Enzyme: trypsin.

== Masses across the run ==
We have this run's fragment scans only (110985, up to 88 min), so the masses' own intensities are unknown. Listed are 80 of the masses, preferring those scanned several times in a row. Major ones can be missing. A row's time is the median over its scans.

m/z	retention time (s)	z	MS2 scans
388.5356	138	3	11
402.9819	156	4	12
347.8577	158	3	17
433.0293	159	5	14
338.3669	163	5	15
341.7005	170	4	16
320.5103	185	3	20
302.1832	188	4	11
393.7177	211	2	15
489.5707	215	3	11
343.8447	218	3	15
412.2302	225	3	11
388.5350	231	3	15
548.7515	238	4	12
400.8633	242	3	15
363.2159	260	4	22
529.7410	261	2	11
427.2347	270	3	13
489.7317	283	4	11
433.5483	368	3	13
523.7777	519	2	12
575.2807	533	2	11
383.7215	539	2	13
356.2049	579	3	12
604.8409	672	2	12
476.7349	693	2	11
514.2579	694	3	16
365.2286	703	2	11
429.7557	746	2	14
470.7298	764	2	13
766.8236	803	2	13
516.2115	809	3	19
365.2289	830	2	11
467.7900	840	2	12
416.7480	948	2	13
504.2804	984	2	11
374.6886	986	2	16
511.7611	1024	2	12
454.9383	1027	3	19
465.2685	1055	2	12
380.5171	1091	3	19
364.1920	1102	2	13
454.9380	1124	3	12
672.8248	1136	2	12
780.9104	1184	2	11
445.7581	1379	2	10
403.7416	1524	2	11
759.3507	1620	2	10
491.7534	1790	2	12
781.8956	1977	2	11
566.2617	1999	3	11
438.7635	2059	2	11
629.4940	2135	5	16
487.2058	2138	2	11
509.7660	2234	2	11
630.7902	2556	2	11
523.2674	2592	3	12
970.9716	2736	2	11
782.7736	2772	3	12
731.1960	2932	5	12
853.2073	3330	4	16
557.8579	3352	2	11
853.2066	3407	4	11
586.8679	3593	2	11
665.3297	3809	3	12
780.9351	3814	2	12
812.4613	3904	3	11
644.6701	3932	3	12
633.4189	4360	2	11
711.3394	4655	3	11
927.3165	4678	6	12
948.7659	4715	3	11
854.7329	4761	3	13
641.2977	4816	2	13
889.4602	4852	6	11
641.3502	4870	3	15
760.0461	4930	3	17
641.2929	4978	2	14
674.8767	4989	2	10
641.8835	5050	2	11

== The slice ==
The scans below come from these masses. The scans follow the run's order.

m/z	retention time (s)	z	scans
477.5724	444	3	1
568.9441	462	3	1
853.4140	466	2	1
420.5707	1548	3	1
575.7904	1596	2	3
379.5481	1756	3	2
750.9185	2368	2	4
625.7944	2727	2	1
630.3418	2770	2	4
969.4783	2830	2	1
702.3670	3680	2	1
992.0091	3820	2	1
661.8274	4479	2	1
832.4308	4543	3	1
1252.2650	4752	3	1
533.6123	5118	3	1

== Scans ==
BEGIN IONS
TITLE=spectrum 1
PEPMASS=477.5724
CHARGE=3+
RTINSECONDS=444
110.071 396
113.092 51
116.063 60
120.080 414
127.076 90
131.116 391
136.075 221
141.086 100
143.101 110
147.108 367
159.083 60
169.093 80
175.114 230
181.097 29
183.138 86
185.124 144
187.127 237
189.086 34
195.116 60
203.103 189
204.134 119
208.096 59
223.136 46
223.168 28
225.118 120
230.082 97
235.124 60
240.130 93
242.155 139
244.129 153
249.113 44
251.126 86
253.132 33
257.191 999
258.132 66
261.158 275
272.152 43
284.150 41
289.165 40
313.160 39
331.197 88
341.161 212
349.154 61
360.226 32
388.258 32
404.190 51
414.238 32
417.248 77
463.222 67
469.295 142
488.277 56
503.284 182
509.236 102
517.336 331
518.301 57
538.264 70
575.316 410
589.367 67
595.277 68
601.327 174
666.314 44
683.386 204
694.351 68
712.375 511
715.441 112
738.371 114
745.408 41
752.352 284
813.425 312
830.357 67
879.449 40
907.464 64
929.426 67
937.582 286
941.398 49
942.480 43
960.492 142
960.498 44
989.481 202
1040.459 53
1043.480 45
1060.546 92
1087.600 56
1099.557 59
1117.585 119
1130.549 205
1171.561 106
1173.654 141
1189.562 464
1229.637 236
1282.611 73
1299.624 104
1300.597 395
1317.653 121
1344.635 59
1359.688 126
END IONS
Shortlist: {"LQGGDFTHGTGVGGK": "99%"}
Peak annotations: 110.071 [imm H]; 120.080 [imm F]; 204.134 [y2]; 244.129 [y3-NH3]; 261.158 [y3]; 360.226 [y4]; 417.248 [y5]; 518.301 [y6]; 538.264 [y11 2+]; 575.316 [y7]; 712.375 [y8]; 813.425 [y9]; 942.480 [y10-H2O]; 960.492 [y10]; 1171.561 [y13-H2O]; 1189.562 [y13]; 1299.624 [y14-H2O]; 1300.597 [y14-NH3]

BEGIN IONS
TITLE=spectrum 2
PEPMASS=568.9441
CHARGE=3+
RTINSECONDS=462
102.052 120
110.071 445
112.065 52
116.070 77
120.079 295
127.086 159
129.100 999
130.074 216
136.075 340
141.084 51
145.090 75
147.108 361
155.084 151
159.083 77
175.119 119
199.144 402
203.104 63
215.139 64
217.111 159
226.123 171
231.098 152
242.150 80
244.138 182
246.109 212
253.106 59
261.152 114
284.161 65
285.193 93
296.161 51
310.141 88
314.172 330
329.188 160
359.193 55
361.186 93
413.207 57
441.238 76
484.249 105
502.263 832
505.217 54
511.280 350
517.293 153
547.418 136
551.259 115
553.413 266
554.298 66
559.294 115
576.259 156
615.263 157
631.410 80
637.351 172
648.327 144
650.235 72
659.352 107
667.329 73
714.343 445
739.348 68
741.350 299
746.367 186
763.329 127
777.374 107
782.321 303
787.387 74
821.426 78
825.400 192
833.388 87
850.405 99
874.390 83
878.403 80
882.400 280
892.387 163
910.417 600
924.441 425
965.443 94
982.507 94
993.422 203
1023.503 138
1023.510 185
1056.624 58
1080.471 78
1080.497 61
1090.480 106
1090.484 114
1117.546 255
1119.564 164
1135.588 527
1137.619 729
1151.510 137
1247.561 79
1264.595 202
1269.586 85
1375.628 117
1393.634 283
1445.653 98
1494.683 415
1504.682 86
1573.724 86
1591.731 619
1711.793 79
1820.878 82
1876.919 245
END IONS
Shortlist: {"IPTEIADNHPDPGSNK": "99%"}
Peak annotations: 110.071 [imm H]; 296.161 [internal-EIA-H2O]; 310.141 [internal-PDP]; 314.172 [internal-EIA]; 441.238 [b4]; 484.249 [y5-H2O]; 502.263 [y5]; 576.259 [y11 2+]; 714.343 [y7]; 833.388 [y8-H2O]; 965.443 [y9]; 1080.471 [y10]; 1151.510 [y11]; 1247.561 [y12-NH3]; 1264.595 [y12]; 1375.628 [y13-H2O]; 1393.634 [y13]; 1494.683 [y14]; 1573.724 [y15-H2O]; 1591.731 [y15]

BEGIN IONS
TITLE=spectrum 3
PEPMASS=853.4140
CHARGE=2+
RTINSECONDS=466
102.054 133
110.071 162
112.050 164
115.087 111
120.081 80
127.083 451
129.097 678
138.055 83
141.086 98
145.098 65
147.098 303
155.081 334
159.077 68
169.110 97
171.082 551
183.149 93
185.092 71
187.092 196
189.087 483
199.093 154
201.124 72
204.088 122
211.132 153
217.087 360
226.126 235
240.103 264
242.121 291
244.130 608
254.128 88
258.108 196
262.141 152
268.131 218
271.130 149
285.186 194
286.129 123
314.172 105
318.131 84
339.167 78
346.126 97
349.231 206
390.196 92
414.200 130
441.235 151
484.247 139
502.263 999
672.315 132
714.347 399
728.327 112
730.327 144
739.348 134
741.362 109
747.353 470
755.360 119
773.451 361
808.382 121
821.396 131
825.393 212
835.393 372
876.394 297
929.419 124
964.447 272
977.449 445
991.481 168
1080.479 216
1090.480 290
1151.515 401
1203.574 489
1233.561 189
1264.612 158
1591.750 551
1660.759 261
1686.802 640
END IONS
Shortlist: {"IPTEIADNHPDPGSNK picked at isotope +1": "90%"}
Peak annotations: 110.071 [imm H]; 183.149 [a2]; 244.130 [y2-NH3]; 314.172 [internal-EIA]; 414.200 [internal-IADN]; 441.235 [b4]; 502.263 [y5]; 714.347 [y7]; 991.481 [b9]; 1080.479 [y10]; 1151.515 [y11]; 1203.574 [b11]; 1264.612 [y12]; 1591.750 [y15]

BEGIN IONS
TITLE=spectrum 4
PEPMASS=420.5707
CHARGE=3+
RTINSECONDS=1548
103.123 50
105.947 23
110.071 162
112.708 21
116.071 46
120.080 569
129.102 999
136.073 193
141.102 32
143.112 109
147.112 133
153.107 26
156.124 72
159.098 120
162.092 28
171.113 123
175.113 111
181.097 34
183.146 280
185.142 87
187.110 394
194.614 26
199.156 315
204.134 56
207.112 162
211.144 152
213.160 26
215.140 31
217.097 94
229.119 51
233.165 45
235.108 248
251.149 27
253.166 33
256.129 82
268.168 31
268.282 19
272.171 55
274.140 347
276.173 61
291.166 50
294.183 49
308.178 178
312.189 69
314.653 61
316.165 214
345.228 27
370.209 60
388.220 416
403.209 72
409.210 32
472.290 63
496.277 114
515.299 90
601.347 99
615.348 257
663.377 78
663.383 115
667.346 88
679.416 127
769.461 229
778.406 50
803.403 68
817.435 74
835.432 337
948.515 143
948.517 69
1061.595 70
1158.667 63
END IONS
Shortlist: {"TPLLGDFKPSGK": "98%"}
Peak annotations: 120.080 [imm F]; 129.102 [y1-H2O]; 147.112 [y1]; 171.113 [a2]; 181.097 [b2-H2O]; 187.110 [y2-NH3]; 194.614 [y4 2+]; 204.134 [y2]; 274.140 [y3-NH3]; 291.166 [y3]; 294.183 [b3-H2O]; 312.189 [b3]; 370.209 [y4-H2O]; 388.220 [y4]; 409.210 [y8-H2O 2+]; 496.277 [internal-PLLGD]; 663.383 [y6]; 778.406 [y7]; 817.435 [y8-H2O]; 835.432 [y8]; 948.515 [y9]; 1061.595 [y10]; 1158.667 [y11]

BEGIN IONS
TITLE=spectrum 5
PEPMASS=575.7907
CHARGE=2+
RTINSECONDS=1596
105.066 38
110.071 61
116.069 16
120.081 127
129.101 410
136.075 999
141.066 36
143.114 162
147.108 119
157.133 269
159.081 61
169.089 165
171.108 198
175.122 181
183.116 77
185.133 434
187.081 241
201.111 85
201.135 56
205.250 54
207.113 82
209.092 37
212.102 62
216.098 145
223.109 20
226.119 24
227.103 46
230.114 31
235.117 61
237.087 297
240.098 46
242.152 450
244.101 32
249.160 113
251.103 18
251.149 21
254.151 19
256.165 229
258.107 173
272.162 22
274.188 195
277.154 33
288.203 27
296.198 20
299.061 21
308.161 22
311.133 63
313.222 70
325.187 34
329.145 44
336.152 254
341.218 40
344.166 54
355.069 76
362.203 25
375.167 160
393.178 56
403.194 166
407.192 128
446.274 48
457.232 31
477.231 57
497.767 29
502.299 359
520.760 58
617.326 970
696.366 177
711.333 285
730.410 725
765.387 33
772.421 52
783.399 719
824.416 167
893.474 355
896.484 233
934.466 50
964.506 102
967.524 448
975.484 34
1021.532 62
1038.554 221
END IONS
Shortlist: {"EGAYIDVEVR": "99%"}
Peak annotations: 136.075 [imm Y]; 175.122 [y1]; 230.114 [a3]; 240.098 [b3-H2O]; 258.107 [b3]; 274.188 [y2]; 457.232 [internal-IDVE]; 502.299 [y4]; 617.326 [y5]; 730.410 [y6]; 893.474 [y7]; 964.506 [y8]; 1021.532 [y9]

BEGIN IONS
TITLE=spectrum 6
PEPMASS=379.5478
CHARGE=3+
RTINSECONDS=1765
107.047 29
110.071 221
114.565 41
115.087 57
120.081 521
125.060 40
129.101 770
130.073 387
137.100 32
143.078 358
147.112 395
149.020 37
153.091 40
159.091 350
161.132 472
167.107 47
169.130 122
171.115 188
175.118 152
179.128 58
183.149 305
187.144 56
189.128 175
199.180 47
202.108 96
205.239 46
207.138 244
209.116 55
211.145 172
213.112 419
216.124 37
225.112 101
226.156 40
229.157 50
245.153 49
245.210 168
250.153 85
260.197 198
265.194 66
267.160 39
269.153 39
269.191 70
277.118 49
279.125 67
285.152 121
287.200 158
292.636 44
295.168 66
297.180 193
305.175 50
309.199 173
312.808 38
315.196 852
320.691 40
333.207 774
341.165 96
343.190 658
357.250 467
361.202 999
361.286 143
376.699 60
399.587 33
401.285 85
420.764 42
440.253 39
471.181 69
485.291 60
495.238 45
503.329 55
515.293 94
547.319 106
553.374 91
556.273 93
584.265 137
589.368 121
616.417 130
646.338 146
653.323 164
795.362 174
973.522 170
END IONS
Shortlist: {"LM(+15.99)HWPVPLK": "45%"}
Peak annotations: 110.071 [imm H]; 129.101 [y1-H2O]; 147.112 [y1]; 159.091 [imm W]; 179.128 [y3 2+]; 260.197 [y2]; 292.636 [b4 2+]; 341.165 [b5 2+]; 357.250 [y3]; 553.374 [y5]; 556.273 [a4]; 584.265 [b4]

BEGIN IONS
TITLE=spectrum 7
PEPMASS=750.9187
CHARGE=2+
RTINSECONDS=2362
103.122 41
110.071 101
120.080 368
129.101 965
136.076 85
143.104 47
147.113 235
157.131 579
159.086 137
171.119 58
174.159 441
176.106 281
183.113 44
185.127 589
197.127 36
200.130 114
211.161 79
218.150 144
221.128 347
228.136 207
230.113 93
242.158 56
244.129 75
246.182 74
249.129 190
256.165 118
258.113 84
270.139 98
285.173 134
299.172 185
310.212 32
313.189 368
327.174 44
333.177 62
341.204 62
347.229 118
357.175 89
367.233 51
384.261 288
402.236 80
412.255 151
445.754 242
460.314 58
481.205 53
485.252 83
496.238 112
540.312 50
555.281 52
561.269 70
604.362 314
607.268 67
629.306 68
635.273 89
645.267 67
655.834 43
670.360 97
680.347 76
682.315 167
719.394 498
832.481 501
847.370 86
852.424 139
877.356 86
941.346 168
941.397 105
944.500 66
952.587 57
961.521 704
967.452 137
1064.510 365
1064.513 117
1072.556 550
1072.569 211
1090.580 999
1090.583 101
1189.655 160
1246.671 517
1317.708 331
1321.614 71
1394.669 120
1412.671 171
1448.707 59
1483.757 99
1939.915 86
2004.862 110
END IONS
Shortlist: {"ALAGVQEIDGSLTVK": "99%"}
Peak annotations: 129.101 [y1-H2O]; 147.113 [y1]; 157.131 [a2]; 185.127 [b2]; 228.136 [internal-AGV]; 246.182 [y2]; 256.165 [b3]; 313.189 [b4]; 347.229 [y3]; 357.175 [internal-VQE]; 384.261 [a5]; 412.255 [b5]; 460.314 [y4]; 540.312 [b6]; 604.362 [y6]; 719.394 [y7]; 832.481 [y8]; 944.500 [y9-NH3]; 961.521 [y9]; 1072.556 [y10-NH3]

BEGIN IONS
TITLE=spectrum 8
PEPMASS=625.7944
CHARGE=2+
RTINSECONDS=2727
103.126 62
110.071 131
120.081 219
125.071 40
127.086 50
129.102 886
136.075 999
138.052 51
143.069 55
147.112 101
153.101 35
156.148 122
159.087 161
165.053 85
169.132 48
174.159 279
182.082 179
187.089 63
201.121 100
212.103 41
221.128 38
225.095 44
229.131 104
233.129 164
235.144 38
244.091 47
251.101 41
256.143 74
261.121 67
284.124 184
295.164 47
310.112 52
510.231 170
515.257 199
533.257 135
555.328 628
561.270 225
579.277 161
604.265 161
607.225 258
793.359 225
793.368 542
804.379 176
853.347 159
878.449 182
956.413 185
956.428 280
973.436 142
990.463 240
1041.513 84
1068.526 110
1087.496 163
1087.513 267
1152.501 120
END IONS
Shortlist: {"YPWLSHGDLY": "99%"}
Peak annotations: 110.071 [imm H]; 136.075 [imm Y]; 182.082 [y1]; 233.129 [a2]; 261.121 [b2]; 295.164 [y2]; 310.112 [internal-HGD]; 604.265 [y5]; 804.379 [y7]; 956.428 [b8]; 990.463 [y8]; 1087.513 [y9]

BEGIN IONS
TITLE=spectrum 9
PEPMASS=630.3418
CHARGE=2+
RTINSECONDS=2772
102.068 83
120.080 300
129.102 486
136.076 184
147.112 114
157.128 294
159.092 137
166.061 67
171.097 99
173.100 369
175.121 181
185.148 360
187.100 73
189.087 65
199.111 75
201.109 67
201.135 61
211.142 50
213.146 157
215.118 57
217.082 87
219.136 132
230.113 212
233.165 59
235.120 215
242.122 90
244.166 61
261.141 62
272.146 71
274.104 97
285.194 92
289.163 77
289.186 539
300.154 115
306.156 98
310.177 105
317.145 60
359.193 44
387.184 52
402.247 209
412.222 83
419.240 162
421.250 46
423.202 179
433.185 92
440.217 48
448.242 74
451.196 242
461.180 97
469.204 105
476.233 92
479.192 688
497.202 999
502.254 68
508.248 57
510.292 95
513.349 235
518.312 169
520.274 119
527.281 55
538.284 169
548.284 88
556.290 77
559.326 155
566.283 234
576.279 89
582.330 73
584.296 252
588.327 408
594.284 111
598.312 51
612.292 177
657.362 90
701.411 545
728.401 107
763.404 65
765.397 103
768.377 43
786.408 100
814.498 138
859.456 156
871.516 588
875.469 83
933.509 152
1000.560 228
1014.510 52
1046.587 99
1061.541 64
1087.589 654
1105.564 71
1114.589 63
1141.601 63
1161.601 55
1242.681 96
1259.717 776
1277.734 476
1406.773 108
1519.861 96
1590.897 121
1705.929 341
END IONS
Shortlist: {"TASEGLLWLNR": "99%"}
Peak annotations: 159.092 [imm W]; 175.121 [y1]; 289.163 [y2]; 402.247 [y3]; 588.327 [y4]; 701.411 [y5]; 814.498 [y6]; 871.516 [y7]; 1000.560 [y8]; 1087.589 [y9]; 1141.601 [y10-NH3]

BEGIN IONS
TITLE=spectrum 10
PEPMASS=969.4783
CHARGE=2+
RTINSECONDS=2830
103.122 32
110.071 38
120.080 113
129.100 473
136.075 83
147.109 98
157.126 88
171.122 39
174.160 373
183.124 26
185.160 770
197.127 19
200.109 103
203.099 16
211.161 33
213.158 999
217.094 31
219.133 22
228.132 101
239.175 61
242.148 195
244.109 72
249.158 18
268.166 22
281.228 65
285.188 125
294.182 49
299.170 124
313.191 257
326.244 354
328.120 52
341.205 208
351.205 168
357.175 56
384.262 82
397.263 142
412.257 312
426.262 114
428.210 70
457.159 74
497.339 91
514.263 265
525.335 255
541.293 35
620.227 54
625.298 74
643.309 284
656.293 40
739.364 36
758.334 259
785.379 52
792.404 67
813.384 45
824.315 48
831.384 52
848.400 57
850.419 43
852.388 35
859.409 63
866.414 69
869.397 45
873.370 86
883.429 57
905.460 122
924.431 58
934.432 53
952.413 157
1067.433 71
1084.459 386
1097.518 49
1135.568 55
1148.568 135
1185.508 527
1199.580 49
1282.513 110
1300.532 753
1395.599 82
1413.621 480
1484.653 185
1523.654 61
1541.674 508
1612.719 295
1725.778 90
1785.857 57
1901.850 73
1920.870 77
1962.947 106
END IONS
Shortlist: {"VIIAGALDTNPDDEYGFK": "99%"}
Peak annotations: 120.080 [imm F]; 136.075 [imm Y]; 213.158 [b2]; 242.148 [internal-IAG]; 294.182 [y2]; 326.244 [b3]; 351.205 [y3]; 357.175 [internal-GALD]; 457.159 [internal-PDDE]; 514.263 [y4]; 525.335 [b6]; 625.298 [y5-H2O]; 643.309 [y5]; 758.334 [y6]; 873.370 [y7]; 952.413 [y8-H2O]; 1067.433 [y9-NH3]; 1084.459 [y9]; 1185.508 [y10]; 1282.513 [y11-H2O]; 1300.532 [y11]; 1395.599 [y12-H2O]; 1413.621 [y12]; 1484.653 [y13]; 1523.654 [y14-H2O]; 1541.674 [y14]; 1612.719 [y15]; 1725.778 [y16]

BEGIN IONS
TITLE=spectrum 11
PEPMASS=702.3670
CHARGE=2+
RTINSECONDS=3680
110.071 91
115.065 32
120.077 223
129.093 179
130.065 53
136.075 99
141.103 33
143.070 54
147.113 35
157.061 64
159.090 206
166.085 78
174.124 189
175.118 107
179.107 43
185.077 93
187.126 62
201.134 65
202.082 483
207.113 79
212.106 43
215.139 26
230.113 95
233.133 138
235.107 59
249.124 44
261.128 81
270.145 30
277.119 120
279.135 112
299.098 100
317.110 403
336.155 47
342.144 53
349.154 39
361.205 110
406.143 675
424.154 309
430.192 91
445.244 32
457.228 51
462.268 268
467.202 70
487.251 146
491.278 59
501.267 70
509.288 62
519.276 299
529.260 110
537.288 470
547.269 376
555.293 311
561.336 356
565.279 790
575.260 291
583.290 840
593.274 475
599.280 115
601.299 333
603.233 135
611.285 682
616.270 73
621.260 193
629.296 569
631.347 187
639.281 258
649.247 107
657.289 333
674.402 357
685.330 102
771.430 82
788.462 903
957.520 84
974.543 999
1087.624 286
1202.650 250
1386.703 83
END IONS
Shortlist: {"NSDLWNLVTSVR": "99%"}
Peak annotations: 159.090 [imm W]; 175.118 [y1]; 202.082 [b2]; 299.098 [b3-H2O]; 317.110 [b3]; 430.192 [b4]; 445.244 [y4-NH3]; 462.268 [y4]; 561.336 [y5]; 616.270 [b5]; 771.430 [y7-NH3]; 788.462 [y7]; 957.520 [y8-NH3]; 974.543 [y8]; 1087.624 [y9]; 1202.650 [y10]

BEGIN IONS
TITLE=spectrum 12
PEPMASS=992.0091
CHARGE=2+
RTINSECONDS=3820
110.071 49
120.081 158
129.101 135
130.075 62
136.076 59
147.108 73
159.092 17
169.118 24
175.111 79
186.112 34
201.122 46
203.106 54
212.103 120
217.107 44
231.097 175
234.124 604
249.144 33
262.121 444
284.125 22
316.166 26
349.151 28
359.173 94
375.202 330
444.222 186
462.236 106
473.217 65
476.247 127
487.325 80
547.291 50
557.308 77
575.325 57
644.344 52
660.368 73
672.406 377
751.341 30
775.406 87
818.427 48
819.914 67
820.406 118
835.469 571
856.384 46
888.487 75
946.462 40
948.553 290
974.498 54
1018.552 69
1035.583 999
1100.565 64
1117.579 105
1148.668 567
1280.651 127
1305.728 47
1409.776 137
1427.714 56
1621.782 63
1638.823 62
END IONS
Shortlist: {"TELPNFYQTLDAISNQK picked at isotope +1": "90%"}
Peak annotations: 120.081 [imm F]; 129.101 [y1-H2O]; 136.076 [imm Y]; 203.106 [a2]; 231.097 [b2]; 476.247 [y4]; 660.368 [y6]; 775.406 [y7]; 819.914 [y14 2+]; 888.487 [y8]; 1100.565 [y10-NH3]; 1117.579 [y10]; 1280.651 [y11]; 1427.714 [y12]; 1621.782 [y14-NH3]; 1638.823 [y14]

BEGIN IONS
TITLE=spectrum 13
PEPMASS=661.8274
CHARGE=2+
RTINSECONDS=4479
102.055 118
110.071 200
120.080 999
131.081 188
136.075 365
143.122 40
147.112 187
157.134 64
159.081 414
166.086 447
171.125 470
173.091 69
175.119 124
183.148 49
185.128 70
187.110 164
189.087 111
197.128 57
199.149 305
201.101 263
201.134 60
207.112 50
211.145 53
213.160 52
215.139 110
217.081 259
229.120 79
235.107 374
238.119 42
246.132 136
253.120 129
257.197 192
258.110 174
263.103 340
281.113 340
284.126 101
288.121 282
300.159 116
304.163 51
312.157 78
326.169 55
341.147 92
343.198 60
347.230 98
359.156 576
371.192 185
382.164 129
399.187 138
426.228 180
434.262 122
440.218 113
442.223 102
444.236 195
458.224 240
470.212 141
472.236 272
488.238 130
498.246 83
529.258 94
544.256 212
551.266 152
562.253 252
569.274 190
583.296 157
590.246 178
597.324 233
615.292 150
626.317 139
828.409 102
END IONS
Shortlist: {"SAEAVLGEALTDF": "99%"}
Peak annotations: 102.055 [imm E]; 120.080 [imm F]; 131.081 [a2]; 166.086 [y1]; 258.110 [internal-GEA]; 263.103 [y2-H2O]; 281.113 [y2]; 288.121 [b3]; 341.147 [b4-H2O]; 359.156 [b4]; 371.192 [internal-AEAV]; 382.164 [y3]; 440.218 [b5-H2O]; 458.224 [b5]; 828.409 [b9]

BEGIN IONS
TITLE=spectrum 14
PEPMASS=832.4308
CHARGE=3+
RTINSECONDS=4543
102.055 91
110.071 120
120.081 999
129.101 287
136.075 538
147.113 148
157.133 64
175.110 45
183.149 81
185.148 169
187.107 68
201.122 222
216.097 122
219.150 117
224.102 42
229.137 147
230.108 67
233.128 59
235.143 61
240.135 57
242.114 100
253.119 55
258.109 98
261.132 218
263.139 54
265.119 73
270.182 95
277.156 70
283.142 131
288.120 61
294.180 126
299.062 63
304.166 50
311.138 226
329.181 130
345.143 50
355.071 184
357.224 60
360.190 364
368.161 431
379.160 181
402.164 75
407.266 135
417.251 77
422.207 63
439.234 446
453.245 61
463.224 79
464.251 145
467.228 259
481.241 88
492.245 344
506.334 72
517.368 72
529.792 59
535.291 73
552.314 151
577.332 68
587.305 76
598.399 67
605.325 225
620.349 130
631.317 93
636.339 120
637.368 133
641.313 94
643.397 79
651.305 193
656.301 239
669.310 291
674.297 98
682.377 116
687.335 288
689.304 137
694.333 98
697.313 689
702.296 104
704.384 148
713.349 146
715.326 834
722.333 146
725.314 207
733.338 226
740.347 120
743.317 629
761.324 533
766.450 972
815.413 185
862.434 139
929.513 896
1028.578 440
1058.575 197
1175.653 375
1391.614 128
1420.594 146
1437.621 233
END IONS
Shortlist: {"YTNLIVGSQESGAFVYPYVIFK": "99%"}
Peak annotations: 102.055 [imm E]; 120.081 [imm F]; 129.101 [y1-H2O]; 136.075 [imm Y]; 147.113 [y1]; 216.097 [internal-SGA]; 265.119 [b2]; 270.182 [internal-IVG]; 277.156 [y2-NH3]; 294.180 [y2]; 329.181 [internal-TNL]; 345.143 [internal-SQE]; 360.190 [internal-VYP]; 379.160 [b3]; 402.164 [internal-GSQE]; 407.266 [y3]; 464.251 [a4]; 481.241 [internal-AFVY]; 492.245 [b4]; 506.334 [y4]; 577.332 [a5]; 605.325 [b5]; 766.450 [y6]; 815.413 [y14-H2O 2+]; 929.513 [y7]; 1028.578 [y8]; 1175.653 [y9]

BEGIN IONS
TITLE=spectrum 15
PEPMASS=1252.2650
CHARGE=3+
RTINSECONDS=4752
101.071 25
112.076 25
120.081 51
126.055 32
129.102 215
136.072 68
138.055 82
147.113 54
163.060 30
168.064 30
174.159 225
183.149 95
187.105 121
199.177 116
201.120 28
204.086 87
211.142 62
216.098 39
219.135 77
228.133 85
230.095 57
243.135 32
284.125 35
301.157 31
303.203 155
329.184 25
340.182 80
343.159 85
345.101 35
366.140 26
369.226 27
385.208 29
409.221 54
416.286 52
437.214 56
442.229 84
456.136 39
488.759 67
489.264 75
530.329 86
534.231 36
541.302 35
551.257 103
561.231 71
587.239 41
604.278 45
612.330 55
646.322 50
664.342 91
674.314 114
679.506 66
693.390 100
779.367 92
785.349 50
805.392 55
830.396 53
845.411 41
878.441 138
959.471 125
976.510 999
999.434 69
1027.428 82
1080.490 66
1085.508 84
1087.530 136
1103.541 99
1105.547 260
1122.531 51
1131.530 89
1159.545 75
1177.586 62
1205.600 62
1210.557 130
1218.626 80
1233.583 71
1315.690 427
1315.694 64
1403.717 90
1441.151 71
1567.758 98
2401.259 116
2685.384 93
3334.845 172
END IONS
Shortlist: no peptide assigned

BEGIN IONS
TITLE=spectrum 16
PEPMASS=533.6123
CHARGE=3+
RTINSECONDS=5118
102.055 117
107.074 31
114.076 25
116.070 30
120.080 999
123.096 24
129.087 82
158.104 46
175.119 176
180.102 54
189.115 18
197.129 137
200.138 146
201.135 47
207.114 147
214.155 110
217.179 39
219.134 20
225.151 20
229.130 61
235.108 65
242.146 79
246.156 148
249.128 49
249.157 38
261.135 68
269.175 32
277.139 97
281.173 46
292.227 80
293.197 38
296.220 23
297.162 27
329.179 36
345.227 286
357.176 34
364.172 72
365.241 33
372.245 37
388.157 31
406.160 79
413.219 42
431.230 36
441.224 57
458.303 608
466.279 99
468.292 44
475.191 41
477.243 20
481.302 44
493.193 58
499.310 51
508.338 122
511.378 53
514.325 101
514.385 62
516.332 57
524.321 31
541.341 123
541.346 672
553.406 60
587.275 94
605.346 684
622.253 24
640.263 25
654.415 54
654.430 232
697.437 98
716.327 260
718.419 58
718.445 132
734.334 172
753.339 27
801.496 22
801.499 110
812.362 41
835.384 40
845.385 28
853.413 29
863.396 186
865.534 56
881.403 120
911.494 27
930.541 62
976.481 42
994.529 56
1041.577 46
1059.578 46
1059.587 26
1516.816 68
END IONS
Shortlist: {"QLSFEEFIM(+15.99)LVAR": "99%"}
Peak annotations: 102.055 [imm E]; 120.080 [imm F]; 175.119 [y1]; 207.114 [internal-SF-CO]; 214.155 [a2]; 229.130 [y2-NH3]; 235.108 [internal-SF]; 242.146 [b2]; 246.156 [y2]; 329.179 [b3]; 345.227 [y3]; 406.160 [internal-FEE]; 431.230 [internal-M(+15.99)LVA]; 458.303 [y4]; 493.193 [internal-SFEE]; 541.346 [y5-CH4SO]; 587.275 [b5-H2O]; 605.346 [y5]; 654.430 [y6-CH4SO]; 716.327 [b6-H2O]; 718.419 [y6]; 734.334 [b6]; 801.496 [y7-CH4SO]; 853.413 [a7]; 863.396 [b7-H2O]; 881.403 [b7]; 930.541 [y8-CH4SO]; 976.481 [b8-H2O]; 994.529 [y8]; 1059.578 [y9-CH4SO]

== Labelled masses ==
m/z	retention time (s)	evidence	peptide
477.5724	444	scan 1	LQGGDFTHGTGVGGK
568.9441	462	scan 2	IPTEIADNHPDPGSNK
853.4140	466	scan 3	IPTEIADNHPDPGSNK picked at isotope +1
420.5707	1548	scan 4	TPLLGDFKPSGK
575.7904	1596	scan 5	EGAYIDVEVR
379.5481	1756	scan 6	LM(+15.99)HWPVPLK (only a guess)
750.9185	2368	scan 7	ALAGVQEIDGSLTVK
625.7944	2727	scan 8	YPWLSHGDLY
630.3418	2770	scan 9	TASEGLLWLNR
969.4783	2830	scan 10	VIIAGALDTNPDDEYGFK
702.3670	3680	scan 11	NSDLWNLVTSVR
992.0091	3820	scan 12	TELPNFYQTLDAISNQK picked at isotope +1
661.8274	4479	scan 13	SAEAVLGEALTDF
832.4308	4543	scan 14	YTNLIVGSQESGAFVYPYVIFK
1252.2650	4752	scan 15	not assigned
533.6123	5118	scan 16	QLSFEEFIM(+15.99)LVAR